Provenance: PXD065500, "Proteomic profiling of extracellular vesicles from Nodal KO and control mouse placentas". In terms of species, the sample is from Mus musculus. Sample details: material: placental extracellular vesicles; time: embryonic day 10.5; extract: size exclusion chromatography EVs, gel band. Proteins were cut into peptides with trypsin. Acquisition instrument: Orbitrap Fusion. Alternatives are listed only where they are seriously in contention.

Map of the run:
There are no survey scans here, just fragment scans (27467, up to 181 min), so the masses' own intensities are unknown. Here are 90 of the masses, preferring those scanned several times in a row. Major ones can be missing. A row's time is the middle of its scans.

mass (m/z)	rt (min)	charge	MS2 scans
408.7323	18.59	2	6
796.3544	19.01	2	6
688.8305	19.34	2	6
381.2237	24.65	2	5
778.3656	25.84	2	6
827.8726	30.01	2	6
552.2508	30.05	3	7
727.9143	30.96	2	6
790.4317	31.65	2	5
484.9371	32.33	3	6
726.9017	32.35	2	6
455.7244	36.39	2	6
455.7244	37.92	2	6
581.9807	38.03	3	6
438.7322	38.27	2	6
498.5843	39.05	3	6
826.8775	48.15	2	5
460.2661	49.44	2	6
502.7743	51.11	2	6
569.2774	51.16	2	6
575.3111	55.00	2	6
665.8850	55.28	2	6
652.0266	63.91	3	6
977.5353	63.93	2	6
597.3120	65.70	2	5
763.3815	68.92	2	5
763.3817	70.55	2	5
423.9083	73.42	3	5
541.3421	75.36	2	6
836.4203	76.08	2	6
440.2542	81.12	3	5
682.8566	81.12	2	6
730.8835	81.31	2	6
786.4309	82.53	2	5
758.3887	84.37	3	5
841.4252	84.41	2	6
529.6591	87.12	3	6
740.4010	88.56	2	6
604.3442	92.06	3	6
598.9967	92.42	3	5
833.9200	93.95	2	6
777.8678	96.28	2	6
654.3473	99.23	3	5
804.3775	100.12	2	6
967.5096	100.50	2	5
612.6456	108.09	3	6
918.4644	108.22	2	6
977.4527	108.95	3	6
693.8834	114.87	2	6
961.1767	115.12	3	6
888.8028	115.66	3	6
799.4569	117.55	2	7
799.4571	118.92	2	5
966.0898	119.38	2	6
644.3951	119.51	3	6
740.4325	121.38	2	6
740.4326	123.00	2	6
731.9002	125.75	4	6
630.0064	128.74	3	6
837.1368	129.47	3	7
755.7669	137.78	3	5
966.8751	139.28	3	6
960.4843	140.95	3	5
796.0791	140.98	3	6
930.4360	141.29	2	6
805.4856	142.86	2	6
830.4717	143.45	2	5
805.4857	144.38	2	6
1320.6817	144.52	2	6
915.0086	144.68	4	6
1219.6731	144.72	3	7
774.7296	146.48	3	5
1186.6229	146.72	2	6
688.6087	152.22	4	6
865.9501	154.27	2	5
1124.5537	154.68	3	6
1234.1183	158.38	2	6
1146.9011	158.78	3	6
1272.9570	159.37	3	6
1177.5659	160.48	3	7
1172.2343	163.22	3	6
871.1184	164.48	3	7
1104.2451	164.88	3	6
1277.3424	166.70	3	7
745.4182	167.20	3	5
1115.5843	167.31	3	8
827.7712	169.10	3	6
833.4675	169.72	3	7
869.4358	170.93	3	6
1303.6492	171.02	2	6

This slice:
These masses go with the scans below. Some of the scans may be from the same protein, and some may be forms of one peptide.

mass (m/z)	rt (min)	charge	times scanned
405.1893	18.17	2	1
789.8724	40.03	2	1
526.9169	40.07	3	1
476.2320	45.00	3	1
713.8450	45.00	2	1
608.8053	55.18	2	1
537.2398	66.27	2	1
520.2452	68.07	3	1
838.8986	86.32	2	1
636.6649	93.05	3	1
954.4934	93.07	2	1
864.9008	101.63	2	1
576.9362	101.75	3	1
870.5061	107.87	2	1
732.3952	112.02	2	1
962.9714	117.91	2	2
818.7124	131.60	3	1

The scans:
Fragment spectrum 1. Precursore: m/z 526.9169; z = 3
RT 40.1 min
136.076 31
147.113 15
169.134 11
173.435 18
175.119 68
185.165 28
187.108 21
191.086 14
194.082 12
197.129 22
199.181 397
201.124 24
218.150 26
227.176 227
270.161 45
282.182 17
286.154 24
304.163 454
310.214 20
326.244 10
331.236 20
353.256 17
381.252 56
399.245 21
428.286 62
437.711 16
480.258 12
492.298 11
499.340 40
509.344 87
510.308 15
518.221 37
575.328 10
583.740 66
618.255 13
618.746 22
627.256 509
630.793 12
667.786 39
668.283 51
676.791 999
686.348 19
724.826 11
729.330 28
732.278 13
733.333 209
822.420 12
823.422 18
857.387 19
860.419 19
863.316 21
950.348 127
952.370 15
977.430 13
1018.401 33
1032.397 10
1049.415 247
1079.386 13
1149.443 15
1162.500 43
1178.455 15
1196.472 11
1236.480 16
Possible peptides: {"LLVSMC[+58.0055]QGNRDER": "strong, 90%"}
Protein: Annexin A7 (Anxa7, Q07076)
Assigned peaks: 175.119 y1, 304.163 y2, 437.711 y7++, 518.221 y8++, 583.740 y9++, 627.256 y10++, 676.791 y11++, 733.333 y12++, 227.176 b2, 326.244 b3, 286.154 y2-H2O, 729.330 y6-NH3, 857.387 y7-NH3, 1018.401 y8-NH3, 1149.443 y9-NH3, 1236.480 y10-NH3, 618.255 y10-H2O++, 618.746 y10-NH3++, 667.786 y11-H2O++, 668.283 y11-NH3++, 724.826 y12-NH3++, 199.181 a2, 187.108 int. VS

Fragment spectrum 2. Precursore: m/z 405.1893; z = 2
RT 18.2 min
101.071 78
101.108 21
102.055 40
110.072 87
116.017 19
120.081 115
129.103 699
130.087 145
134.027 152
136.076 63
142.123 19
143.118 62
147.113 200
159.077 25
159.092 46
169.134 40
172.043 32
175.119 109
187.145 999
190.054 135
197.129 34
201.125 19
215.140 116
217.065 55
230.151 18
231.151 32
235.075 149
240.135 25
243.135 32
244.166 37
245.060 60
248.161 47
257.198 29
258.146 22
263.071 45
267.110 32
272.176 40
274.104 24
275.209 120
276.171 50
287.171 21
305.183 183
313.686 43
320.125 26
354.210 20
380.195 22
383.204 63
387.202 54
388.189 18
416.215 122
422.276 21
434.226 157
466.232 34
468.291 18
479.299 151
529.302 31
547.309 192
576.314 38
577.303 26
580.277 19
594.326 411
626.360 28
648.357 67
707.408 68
Possible peptides: {"C[+58.0055]TLEGTK": "strong, 90%"}
Protein: SPARC (Sparc, P07214)
Assigned peaks: 147.113 y1, 248.161 y2, 305.183 y3, 434.226 y4, 547.309 y5, 648.357 y6, 263.071 b2, 129.103 y1-H2O, 130.087 y1-NH3, 230.151 y2-H2O, 287.171 y3-H2O, 416.215 y4-H2O, 529.302 y5-H2O, 245.060 b2-H2O, 134.027 a1, 235.075 a2, 101.108 K immonium, 102.055 E immonium
Further peaks fit a co-eluting peptide: TLDGFKK (2+), giving 215.140 b2, 275.209 y2, 422.276 y3, 479.299 y4, 594.326 y5, 707.408 y6

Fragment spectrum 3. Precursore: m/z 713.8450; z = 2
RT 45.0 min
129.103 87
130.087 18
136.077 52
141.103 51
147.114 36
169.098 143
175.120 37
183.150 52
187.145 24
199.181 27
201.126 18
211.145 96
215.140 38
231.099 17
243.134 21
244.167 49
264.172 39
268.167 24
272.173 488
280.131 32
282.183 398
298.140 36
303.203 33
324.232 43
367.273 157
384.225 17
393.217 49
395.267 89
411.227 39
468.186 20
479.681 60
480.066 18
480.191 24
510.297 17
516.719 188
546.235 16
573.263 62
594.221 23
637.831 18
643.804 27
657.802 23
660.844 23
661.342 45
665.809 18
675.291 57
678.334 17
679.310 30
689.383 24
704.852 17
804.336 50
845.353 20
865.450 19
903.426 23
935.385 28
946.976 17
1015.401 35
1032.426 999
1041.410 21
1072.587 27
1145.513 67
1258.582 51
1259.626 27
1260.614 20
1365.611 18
Possible peptides: {"APLIPMEHC[+58.0055]TTR": "strong, 90%"}
Protein: SPARC (Sparc, P07214)
Assigned peaks: 175.120 y1, 675.291 y5, 804.336 y6, 935.385 y7, 1032.426 y8, 516.719 y8++, 1145.513 y9, 573.263 y9++, 678.334 y11++, 169.098 b2, 282.183 b3, 395.267 b4, 1015.401 y8-NH3, 264.172 b3-H2O, 141.103 a2, 367.273 a4, 183.150 int. PL-CO, 211.145 int. PL, 324.232 int. PLI

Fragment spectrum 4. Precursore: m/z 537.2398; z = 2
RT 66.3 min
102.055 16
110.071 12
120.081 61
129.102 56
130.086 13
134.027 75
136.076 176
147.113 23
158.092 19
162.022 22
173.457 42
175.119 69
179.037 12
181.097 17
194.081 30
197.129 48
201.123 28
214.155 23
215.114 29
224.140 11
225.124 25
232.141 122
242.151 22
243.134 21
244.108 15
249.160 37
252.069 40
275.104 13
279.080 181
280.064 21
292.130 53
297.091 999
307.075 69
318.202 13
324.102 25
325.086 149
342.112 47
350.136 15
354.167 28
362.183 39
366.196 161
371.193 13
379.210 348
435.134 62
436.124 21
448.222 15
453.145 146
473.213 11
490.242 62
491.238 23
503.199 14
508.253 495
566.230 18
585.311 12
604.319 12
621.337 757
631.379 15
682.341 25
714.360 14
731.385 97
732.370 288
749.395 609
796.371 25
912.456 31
Possible peptides: {"C[+58.0055]YQLEFGR": "strong, 90%"}
Protein: Annexin A7 (Anxa7, Q07076)
Assigned peaks: 175.119 y1, 232.141 y2, 379.210 y3, 508.253 y4, 621.337 y5, 749.395 y6, 912.456 y7, 325.086 b2, 453.145 b3, 566.230 b4, 158.092 y1-NH3, 215.114 y2-NH3, 362.183 y3-NH3, 490.242 y4-H2O, 731.385 y6-H2O, 732.370 y6-NH3, 366.196 y6-H2O++, 448.222 y7-NH3++, 307.075 b2-H2O, 435.134 b3-H2O, 134.027 a1, 297.091 a2, 214.155 int. QL-CO, 225.124 int. LE-H2O, 242.151 int. QL, 243.134 int. LE, 292.130 int. YQ, 371.193 int. QLE, 102.055 E immonium, 120.081 F immonium, 136.076 Y immonium, 491.238 y4-H2O iso1

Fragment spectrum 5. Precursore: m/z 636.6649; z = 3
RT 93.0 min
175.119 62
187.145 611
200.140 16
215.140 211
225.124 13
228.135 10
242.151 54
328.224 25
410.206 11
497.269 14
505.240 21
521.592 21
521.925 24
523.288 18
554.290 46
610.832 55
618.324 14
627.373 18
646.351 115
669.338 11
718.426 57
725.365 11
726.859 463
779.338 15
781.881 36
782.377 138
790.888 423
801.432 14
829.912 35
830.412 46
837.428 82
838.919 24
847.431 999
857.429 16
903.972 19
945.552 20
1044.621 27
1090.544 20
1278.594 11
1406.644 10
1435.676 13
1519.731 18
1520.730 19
Possible peptides: {"TILQC[+58.0055]ALNRPAFFAER": "strong, 90%"}
Protein: Annexin A7 (Anxa7, Q07076)
Assigned peaks: 175.119 y1, 669.338 y5, 837.428 y7, 497.269 y8++, 554.290 y9++, 610.832 y10++, 646.351 y11++, 726.859 y12++, 790.888 y13++, 847.431 y14++, 903.972 y15++, 215.140 b2, 328.224 b3, 505.240 y4-NH3, 1090.544 y9-NH3, 1435.676 y12-NH3, 781.881 y13-H2O++, 782.377 y13-NH3++, 838.919 y14-NH3++, 187.145 a2, 200.140 int. LN-CO, 228.135 int. LN, 242.151 int. LQ

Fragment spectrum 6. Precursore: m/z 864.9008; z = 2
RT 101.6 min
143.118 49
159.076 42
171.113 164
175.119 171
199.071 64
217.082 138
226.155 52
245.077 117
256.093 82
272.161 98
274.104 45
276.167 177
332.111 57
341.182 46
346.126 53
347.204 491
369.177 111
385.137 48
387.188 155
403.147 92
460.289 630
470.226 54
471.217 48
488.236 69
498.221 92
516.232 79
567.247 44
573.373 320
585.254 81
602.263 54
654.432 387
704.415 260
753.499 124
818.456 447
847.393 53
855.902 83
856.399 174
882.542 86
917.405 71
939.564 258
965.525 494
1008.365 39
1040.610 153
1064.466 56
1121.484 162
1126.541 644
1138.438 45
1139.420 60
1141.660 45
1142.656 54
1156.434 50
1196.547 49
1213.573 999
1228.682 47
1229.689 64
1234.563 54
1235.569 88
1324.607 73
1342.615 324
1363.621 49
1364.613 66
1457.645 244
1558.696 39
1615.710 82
Possible peptides: {"LGTDESC[+58.0055]FNMILATR": "strong, 90%"}
Protein: Annexin A7 (Anxa7, Q07076)
Assigned peaks: 175.119 y1, 276.167 y2, 347.204 y3, 460.289 y4, 573.373 y5, 704.415 y6, 818.456 y7, 965.525 y8, 1126.541 y9, 1213.573 y10, 1342.615 y11, 1457.645 y12, 1558.696 y13, 1615.710 y14, 171.113 b2, 272.161 b3, 387.188 b4, 516.232 b5, 1156.434 b10, 1196.547 y10-NH3, 1324.607 y11-H2O, 369.177 b4-H2O, 498.221 b5-H2O, 585.254 b6-H2O, 1008.365 b9-NH3, 143.118 a2, 488.236 a5, 855.902 precursor-H2O++, 159.076 int. GT, 199.071 int. TD-H2O, 217.082 int. TD, 245.077 int. DE, 256.093 int. GTD-H2O, 274.104 int. GTD, 332.111 int. DES, 346.126 int. TDE, 403.147 int. GTDE
Further peaks fit a co-eluting peptide: TFSHELSDFGLESTTGEVPVVAIR (3+), giving 602.263 b5, 654.432 y6, 753.499 y7, 882.542 y8, 917.405 b8, 939.564 y9, 1040.610 y10, 1064.466 b9, 1121.484 b10, 1141.660 y11, 1228.682 y12, 1234.563 b11, 1363.621 b12

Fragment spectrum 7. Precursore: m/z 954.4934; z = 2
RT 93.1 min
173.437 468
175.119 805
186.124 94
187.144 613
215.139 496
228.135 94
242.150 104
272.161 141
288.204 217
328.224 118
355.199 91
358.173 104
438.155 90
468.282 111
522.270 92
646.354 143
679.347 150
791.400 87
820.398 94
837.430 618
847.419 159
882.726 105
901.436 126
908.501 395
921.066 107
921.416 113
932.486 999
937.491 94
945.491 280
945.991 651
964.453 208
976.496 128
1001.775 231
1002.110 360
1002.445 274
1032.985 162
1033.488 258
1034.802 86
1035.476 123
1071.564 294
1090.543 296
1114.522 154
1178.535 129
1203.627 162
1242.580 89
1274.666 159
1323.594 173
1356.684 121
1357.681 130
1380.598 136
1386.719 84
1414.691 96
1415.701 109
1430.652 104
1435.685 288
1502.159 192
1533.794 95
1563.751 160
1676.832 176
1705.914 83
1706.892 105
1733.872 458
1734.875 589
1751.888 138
The same neutral mass as scan 5, in a different charge state and at about the same time. The peaks in common include that scan's b2, b3, y1, y7, y11++ and y14++.
Possible peptides: {"TILQC[+58.0055]ALNRPAFFAER": "strong, 90%"}
Protein: Annexin A7 (Anxa7, Q07076)
Assigned peaks: 175.119 y1, 522.270 y4, 837.430 y7, 646.354 y11++, 847.419 y14++, 215.139 b2, 328.224 b3, 1071.564 b9, 1386.719 b12, 1533.794 b13, 1733.872 b15, 358.173 y3-NH3, 820.398 y7-NH3, 976.496 y8-NH3, 1090.543 y9-NH3, 1203.627 y10-NH3, 1274.666 y11-NH3, 1435.685 y12-NH3, 1563.751 y13-NH3, 1676.832 y14-NH3, 187.144 a2, 945.491 precursor-H2O++, 945.991 precursor-NH3++, 228.135 int. LN, 242.150 int. LQ, 1734.875 b15 iso1

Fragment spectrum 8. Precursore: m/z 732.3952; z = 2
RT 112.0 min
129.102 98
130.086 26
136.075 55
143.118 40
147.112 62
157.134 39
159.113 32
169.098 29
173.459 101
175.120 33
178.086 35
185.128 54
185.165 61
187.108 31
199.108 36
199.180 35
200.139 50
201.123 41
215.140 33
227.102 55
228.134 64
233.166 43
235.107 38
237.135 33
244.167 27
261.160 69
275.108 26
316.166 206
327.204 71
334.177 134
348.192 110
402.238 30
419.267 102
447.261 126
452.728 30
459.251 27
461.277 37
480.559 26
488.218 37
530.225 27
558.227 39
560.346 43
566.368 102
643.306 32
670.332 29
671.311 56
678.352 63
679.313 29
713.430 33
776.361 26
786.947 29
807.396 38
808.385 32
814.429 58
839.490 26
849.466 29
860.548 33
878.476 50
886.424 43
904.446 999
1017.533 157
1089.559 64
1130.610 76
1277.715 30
Possible peptides: {"VSFLIPEC[+58.0055]GLLSK": "strong, 90%"}
Protein: Ribonuclease P protein subunit p40 (Rpp40, Q8R1F9)
Assigned peaks: 147.112 y1, 678.352 y6, 807.396 y7, 904.446 y8, 452.728 y8++, 1017.533 y9, 1130.610 y10, 187.108 b2, 334.177 b3, 447.261 b4, 560.346 b5, 129.102 y1-H2O, 130.086 y1-NH3, 886.424 y8-H2O, 169.098 b2-H2O, 316.166 b3-H2O, 159.113 a2, 419.267 a4, 199.108 int. PE-CO, 201.123 int. LS, 227.102 int. PE, 233.166 int. FL-CO, 235.107 int. SF, 261.160 int. FL, 348.192 int. SFL, 461.277 int. SFLI, 558.227 int. PEC[+58.0055]GL, 671.311 int. PEC[+58.0055]GLL, 808.385 y7 iso1

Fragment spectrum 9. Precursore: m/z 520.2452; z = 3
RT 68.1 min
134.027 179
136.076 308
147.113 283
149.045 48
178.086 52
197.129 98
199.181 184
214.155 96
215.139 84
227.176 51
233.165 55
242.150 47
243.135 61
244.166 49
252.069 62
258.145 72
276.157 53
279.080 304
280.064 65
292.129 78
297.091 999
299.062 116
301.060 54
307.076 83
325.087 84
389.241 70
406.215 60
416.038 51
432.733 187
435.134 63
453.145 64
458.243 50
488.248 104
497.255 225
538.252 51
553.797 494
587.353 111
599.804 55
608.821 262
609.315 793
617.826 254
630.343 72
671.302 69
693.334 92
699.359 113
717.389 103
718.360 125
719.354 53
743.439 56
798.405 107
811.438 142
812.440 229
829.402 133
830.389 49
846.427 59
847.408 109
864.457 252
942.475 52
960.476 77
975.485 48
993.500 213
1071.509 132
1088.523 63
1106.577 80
Compared with scan 4, the neutral mass is about 485.25 Da heavier. Shared peaks include scan 4's b2 and b3. Moved by the same mass: that scan's y2 to 717.389 (y6 here), y3 to 864.457 (y7 here), y4 to 993.500 (y8 here), y5 to 1106.577 (y9 here).
Possible peptides: {"C[+58.0055]YQLEFGRDLEK": "strong, 90%"}
Protein: Annexin A7 (Anxa7, Q07076)
Assigned peaks: 147.113 y1, 276.157 y2, 389.241 y3, 717.389 y6, 864.457 y7, 432.733 y7++, 993.500 y8, 497.255 y8++, 1106.577 y9, 553.797 y9++, 617.826 y10++, 699.359 y11++, 325.087 b2, 453.145 b3, 258.145 y2-H2O, 975.485 y8-H2O, 488.248 y8-H2O++, 608.821 y10-H2O++, 609.315 y10-NH3++, 307.076 b2-H2O, 435.134 b3-H2O, 134.027 a1, 297.091 a2, 214.155 int. QL-CO, 215.139 int. LE-CO, 242.150 int. QL, 243.135 int. LE, 292.129 int. YQ, 136.076 Y immonium

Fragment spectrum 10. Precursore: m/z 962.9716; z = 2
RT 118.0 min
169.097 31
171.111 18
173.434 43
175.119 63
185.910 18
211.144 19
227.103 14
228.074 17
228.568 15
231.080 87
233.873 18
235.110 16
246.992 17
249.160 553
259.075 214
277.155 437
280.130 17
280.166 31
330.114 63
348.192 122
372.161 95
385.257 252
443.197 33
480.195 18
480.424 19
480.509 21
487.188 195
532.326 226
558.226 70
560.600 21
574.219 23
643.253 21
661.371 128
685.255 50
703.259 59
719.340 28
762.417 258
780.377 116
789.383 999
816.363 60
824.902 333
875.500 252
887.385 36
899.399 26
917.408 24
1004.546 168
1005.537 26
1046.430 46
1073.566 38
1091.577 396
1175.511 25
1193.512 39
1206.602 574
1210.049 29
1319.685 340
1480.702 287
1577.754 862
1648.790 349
Possible peptides: {"YIAPC[+58.0055]LDSELTEFPLR": "strong, 90%"}
Protein: SPARC (Sparc, P07214)
Assigned peaks: 175.119 y1, 385.257 y3, 532.326 y4, 661.371 y5, 762.417 y6, 875.500 y7, 1004.546 y8, 1091.577 y9, 1206.602 y10, 1319.685 y11, 1480.702 y12, 1577.754 y13, 789.383 y13++, 1648.790 y14, 824.902 y14++, 277.155 b2, 348.192 b3, 719.340 b6, 1073.566 y9-H2O, 780.377 y13-H2O++, 816.363 b7-H2O, 249.160 a2, 169.097 int. AP, 211.144 int. PL, 231.080 int. PC[+58.0055]-CO, 259.075 int. PC[+58.0055], 330.114 int. APC[+58.0055], 372.161 int. PC[+58.0055]L, 443.197 int. IAPC[+58.0055], 487.188 int. PC[+58.0055]LD, 574.219 int. PC[+58.0055]LDS, 703.259 int. PC[+58.0055]LDSE, 1005.537 y8 iso1

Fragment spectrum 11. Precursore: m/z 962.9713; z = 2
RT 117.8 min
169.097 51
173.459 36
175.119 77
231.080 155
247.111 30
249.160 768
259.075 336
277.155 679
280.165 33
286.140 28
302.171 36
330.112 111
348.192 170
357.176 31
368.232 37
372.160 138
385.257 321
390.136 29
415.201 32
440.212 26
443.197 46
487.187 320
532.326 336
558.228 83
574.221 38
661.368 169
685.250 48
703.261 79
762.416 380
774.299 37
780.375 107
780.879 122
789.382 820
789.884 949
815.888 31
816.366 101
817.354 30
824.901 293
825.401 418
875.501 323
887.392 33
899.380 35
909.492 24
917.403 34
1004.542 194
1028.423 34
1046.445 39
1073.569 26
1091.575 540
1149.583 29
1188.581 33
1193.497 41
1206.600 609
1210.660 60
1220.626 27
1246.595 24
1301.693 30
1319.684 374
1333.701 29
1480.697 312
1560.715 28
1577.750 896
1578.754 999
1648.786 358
Same precursor as scan 10 and at about the same time. Shared peaks include that scan's y9, y10, y11, y12, y13, y13++, y14 and y14++.
Possible peptides: {"YIAPC[+58.0055]LDSELTEFPLR": "strong, 90%"}
Protein: SPARC (Sparc, P07214)
Assigned peaks: 175.119 y1, 385.257 y3, 532.326 y4, 661.368 y5, 762.416 y6, 875.501 y7, 1004.542 y8, 1091.575 y9, 1206.600 y10, 1319.684 y11, 1480.697 y12, 1577.750 y13, 789.382 y13++, 1648.786 y14, 824.901 y14++, 277.155 b2, 348.192 b3, 368.232 y3-NH3, 1073.569 y9-H2O, 1188.581 y10-H2O, 1560.715 y13-NH3, 780.375 y13-H2O++, 815.888 y14-H2O++, 816.366 b7-H2O, 249.160 a2, 169.097 int. AP, 231.080 int. PC[+58.0055]-CO, 259.075 int. PC[+58.0055], 330.112 int. APC[+58.0055], 372.160 int. PC[+58.0055]L, 390.136 int. C[+58.0055]LD, 443.197 int. IAPC[+58.0055], 487.187 int. PC[+58.0055]LD, 574.221 int. PC[+58.0055]LDS, 703.261 int. PC[+58.0055]LDSE, 780.879 y13-H2O++ iso1, 789.884 y13++ iso1, 825.401 y14++ iso1, 1578.754 y13 iso1

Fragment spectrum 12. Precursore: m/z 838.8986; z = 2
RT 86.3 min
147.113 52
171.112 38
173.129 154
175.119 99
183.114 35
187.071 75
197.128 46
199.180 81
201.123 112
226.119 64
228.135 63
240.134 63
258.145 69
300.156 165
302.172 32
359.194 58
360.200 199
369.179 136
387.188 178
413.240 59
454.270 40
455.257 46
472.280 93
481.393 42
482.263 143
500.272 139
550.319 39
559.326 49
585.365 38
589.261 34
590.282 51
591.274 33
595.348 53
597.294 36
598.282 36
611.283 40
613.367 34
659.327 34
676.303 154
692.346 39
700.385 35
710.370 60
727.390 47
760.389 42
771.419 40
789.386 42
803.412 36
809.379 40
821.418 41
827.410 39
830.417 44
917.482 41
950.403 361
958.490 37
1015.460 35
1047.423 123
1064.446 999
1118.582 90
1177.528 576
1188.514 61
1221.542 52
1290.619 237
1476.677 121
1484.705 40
Possible peptides: {"SLGELINIC[+58.0055]SNDGQR": "strong, 90%"}
Protein: ATP-binding cassette sub-family C member 5 (Abcc5, Q9R1X5)
Assigned peaks: 175.119 y1, 360.200 y3, 676.303 y6, 950.403 y8, 1064.446 y9, 1177.528 y10, 1290.619 y11, 1476.677 y13, 201.123 b2, 258.145 b3, 387.188 b4, 500.272 b5, 1047.423 y9-NH3, 183.114 b2-H2O, 240.134 b3-H2O, 369.179 b4-H2O, 482.263 b5-H2O, 595.348 b6-H2O, 710.370 b7-NH3, 173.129 a2, 359.194 a4, 472.280 a5, 171.112 int. LG, 187.071 int. GE, 228.135 int. IN, 300.156 int. LGE, 413.240 int. LGEL

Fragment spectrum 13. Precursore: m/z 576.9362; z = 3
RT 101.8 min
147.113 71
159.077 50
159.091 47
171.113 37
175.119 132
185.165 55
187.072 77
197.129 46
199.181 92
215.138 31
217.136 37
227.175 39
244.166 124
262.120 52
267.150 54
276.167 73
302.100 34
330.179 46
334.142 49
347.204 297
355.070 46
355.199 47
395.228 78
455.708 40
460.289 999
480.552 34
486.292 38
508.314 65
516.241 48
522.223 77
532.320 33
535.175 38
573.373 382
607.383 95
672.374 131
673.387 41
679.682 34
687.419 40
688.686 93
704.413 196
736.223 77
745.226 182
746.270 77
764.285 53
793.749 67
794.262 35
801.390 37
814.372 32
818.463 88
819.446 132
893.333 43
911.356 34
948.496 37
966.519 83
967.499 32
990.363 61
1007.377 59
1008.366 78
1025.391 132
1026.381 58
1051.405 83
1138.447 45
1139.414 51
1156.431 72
Same neutral mass as scan 6, at another charge and at about the same time. Shared peaks include scan 6's b10, y1, y2, y3, y4, y5, y6 and y7.
Possible peptides: {"LGTDESC[+58.0055]FNMILATR": "strong, 90%"}
Protein: Annexin A7 (Anxa7, Q07076)
Assigned peaks: 175.119 y1, 276.167 y2, 347.204 y3, 460.289 y4, 573.373 y5, 704.413 y6, 818.463 y7, 171.113 b2, 516.241 b5, 764.285 b7, 911.356 b8, 1025.391 b9, 1156.431 b10, 330.179 y3-NH3, 948.496 y8-NH3, 746.270 b7-H2O, 893.333 b8-H2O, 1007.377 b9-H2O, 1008.366 b9-NH3, 1139.414 b10-NH3, 244.166 a3, 159.077 int. GT, 199.181 int. IL-CO, 227.175 int. IL, 262.120 int. FN, 1026.381 b9 iso1
Further peaks fit a co-eluting peptide: GEFFWLEPK (2+), giving 147.113 y1, 187.072 b2, 334.142 b3, 486.292 y4, 672.374 y5, 819.446 y6, 966.519 y7

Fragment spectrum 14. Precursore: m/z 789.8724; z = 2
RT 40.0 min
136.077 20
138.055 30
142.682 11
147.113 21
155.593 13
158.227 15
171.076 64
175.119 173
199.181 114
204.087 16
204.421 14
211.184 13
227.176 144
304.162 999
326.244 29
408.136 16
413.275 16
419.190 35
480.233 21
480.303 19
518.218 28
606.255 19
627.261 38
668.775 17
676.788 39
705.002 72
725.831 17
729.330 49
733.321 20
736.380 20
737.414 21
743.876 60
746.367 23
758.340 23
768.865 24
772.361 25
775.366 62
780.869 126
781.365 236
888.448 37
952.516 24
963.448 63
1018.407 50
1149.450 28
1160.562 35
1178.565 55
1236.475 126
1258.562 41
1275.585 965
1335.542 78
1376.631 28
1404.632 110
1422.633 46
The same neutral mass as scan 1, in a different charge state and at about the same time. The peaks in common include that scan's b2, b3, y1, y2, y8++, y10++, y11++ and y12++.
Possible peptides: {"LLVSMC[+58.0055]QGNRDER": "strong, 90%"}
Protein: Annexin A7 (Anxa7, Q07076)
Assigned peaks: 175.119 y1, 304.162 y2, 419.190 y3, 518.218 y8++, 627.261 y10++, 676.788 y11++, 733.321 y12++, 227.176 b2, 326.244 b3, 413.275 b4, 1160.562 b10, 1275.585 b11, 1404.632 b12, 729.330 y6-NH3, 1018.407 y8-NH3, 1149.450 y9-NH3, 1236.475 y10-NH3, 1335.542 y11-NH3, 1258.562 b11-NH3, 199.181 a2, 1376.631 a12, 780.869 precursor-H2O++, 781.365 precursor-NH3++

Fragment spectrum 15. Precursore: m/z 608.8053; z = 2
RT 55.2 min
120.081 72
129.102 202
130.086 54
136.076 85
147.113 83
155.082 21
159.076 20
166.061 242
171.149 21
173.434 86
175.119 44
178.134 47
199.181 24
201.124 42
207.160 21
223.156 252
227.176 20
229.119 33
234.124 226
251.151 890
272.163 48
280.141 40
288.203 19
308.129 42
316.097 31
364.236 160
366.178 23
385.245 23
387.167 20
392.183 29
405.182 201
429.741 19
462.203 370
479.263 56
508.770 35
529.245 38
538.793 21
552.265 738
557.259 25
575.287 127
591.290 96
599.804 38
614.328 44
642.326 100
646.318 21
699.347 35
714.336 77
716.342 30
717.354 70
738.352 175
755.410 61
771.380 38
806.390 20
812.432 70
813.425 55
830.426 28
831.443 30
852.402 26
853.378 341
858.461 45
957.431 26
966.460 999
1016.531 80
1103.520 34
Possible peptides: {"LHLDYIGPC[+58.0055]K": "strong, 90%"}
Protein: SPARC (Sparc, P07214)
Assigned peaks: 147.113 y1, 308.129 y2, 405.182 y3, 462.203 y4, 575.287 y5, 738.352 y6, 853.378 y7, 966.460 y8, 1103.520 y9, 552.265 y9++, 251.151 b2, 364.236 b3, 479.263 b4, 642.326 b5, 755.410 b6, 812.432 b7, 129.102 y1-H2O, 130.086 y1-NH3, 387.167 y3-H2O, 223.156 a2, 614.328 a5, 599.804 precursor-H2O++, 155.082 int. GP, 201.124 int. LD-CO, 229.119 int. LD, 316.097 int. GPC[+58.0055], 366.178 int. HLD, 392.183 int. LDY, 529.245 int. HLDY, 136.076 Y immonium, 813.425 b7 iso1

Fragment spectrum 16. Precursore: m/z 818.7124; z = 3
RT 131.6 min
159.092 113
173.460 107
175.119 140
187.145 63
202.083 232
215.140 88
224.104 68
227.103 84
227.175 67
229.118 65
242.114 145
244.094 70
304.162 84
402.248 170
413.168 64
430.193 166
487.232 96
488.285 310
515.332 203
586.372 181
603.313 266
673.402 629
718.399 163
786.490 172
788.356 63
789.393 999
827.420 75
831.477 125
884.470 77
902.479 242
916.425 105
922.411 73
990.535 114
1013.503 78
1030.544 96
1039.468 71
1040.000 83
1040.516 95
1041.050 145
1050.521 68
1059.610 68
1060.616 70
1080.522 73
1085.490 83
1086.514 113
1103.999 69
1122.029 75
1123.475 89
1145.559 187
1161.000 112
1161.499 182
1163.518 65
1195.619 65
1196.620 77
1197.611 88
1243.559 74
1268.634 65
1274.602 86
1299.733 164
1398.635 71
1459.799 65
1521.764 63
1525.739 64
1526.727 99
Possible peptides: {"SNLDPFNQYTEDQIWDALER": "very strong, 99%"}
Protein: ATP-binding cassette sub-family C member 5 (Abcc5, Q9R1X5)
Assigned peaks: 175.119 y1, 304.162 y2, 488.285 y4, 603.313 y5, 789.393 y6, 902.479 y7, 1030.544 y8, 1145.559 y9, 1274.602 y10, 202.083 b2, 430.193 b4, 788.356 b7, 916.425 b8, 884.470 y7-H2O, 1013.503 y8-NH3, 413.168 b4-NH3, 1163.518 b10-NH3, 229.118 int. LD, 244.094 int. DQ, 487.232 int. PFNQ, 159.092 W immonium

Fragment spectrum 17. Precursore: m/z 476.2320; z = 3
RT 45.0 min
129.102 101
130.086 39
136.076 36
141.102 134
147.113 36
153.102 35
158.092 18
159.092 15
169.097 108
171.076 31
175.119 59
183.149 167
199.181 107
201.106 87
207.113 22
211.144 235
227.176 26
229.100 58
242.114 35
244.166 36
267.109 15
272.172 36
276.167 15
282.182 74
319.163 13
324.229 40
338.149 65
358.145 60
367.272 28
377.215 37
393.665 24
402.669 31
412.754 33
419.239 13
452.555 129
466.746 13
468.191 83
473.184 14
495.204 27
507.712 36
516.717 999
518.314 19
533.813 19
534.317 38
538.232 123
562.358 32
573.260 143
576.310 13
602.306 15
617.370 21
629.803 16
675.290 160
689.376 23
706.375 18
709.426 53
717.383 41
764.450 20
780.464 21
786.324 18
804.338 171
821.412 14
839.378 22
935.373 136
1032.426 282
The same neutral mass as scan 3, in a different charge state and at about the same time. The peaks in common include scan 3's b3, y1, y5, y6, y7, y8, y8++ and y9++.
Possible peptides: {"APLIPMEHC[+58.0055]TTR": "strong, 90%"}
Protein: SPARC (Sparc, P07214)
Assigned peaks: 175.119 y1, 276.167 y2, 377.215 y3, 538.232 y4, 675.290 y5, 338.149 y5++, 804.338 y6, 402.669 y6++, 935.373 y7, 468.191 y7++, 1032.426 y8, 516.717 y8++, 573.260 y9++, 629.803 y10++, 452.555 y11+++, 169.097 b2, 282.182 b3, 158.092 y1-NH3, 786.324 y6-H2O, 393.665 y6-H2O++, 507.712 y8-H2O++, 141.102 a2, 183.149 int. PL-CO, 199.181 int. LI-CO, 201.106 int. PM-CO, 211.144 int. PL, 227.176 int. LI, 229.100 int. PM, 267.109 int. EH, 324.229 int. PLI, 358.145 int. PME, 495.204 int. PMEH

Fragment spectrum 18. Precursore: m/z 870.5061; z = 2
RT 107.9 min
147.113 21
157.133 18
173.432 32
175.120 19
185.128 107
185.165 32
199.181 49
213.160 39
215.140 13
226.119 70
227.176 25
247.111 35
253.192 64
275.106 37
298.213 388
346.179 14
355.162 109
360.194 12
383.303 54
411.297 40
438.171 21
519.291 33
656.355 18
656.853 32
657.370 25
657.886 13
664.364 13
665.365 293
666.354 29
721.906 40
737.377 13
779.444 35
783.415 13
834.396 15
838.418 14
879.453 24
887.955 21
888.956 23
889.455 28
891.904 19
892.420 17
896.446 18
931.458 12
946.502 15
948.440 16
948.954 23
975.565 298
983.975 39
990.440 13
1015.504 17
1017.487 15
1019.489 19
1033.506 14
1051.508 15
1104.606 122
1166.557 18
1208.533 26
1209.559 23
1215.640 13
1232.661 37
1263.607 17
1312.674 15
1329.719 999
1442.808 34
Possible peptides: {"LAIIPQEPVLFSGTVR": "very strong, 99%"}
Protein: ATP-binding cassette sub-family C member 5 (Abcc5, Q9R1X5)
Assigned peaks: 175.120 y1, 519.291 y5, 666.354 y6, 779.444 y7, 975.565 y9, 1104.606 y10, 1232.661 y11, 1329.719 y12, 665.365 y12++, 1442.808 y13, 721.906 y13++, 185.128 b2, 298.213 b3, 411.297 b4, 1215.640 y11-NH3, 656.355 y12-H2O++, 656.853 y12-NH3++, 157.133 a2, 383.303 a4, 185.165 int. VL-CO, 199.181 int. II-CO, 213.160 int. VL, 226.119 int. PQ, 227.176 int. II, 355.162 int. PQE, 664.364 int. PQEPVL

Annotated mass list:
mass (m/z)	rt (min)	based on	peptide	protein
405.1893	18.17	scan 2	C[+58.0055]TLEGTK	Sparc
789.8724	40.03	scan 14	LLVSMC[+58.0055]QGNRDER	Anxa7
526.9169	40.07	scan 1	LLVSMC[+58.0055]QGNRDER	Anxa7
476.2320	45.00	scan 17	APLIPMEHC[+58.0055]TTR	Sparc
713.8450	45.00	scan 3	APLIPMEHC[+58.0055]TTR	Sparc
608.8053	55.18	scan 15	LHLDYIGPC[+58.0055]K	Sparc
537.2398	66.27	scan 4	C[+58.0055]YQLEFGR	Anxa7
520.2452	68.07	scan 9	C[+58.0055]YQLEFGRDLEK	Anxa7
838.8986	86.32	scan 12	SLGELINIC[+58.0055]SNDGQR	Abcc5
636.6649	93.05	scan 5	TILQC[+58.0055]ALNRPAFFAER	Anxa7
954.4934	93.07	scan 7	TILQC[+58.0055]ALNRPAFFAER	Anxa7
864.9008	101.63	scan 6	LGTDESC[+58.0055]FNMILATR	Anxa7
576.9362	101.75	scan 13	LGTDESC[+58.0055]FNMILATR	Anxa7
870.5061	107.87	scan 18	LAIIPQEPVLFSGTVR	Abcc5
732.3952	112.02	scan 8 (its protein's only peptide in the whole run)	VSFLIPEC[+58.0055]GLLSK	Rpp40 (rests on one peptide)
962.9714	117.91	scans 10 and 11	YIAPC[+58.0055]LDSELTEFPLR	Sparc
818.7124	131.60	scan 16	SNLDPFNQYTEDQIWDALER	Abcc5

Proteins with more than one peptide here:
- Scans 1, 4, 5, 6, 7, 9, 13 and 14: 5 peptides of Annexin A7 (Anxa7, Q07076). These scans cover residues 273-284, 297-309, 332-346 and 384-399 of its 463 residues.
- Scans 2, 3, 10, 11, 15 and 17: 4 peptides of SPARC (Sparc, P07214). These scans cover residues 129-135, 140-165 and 256-267 of its 302 residues.
- Scans 12, 16 and 18: 3 peptides of ATP-binding cassette sub-family C member 5 (Abcc5, Q9R1X5). These scans cover residues 272-286 and 1269-1304 of its 1436 residues.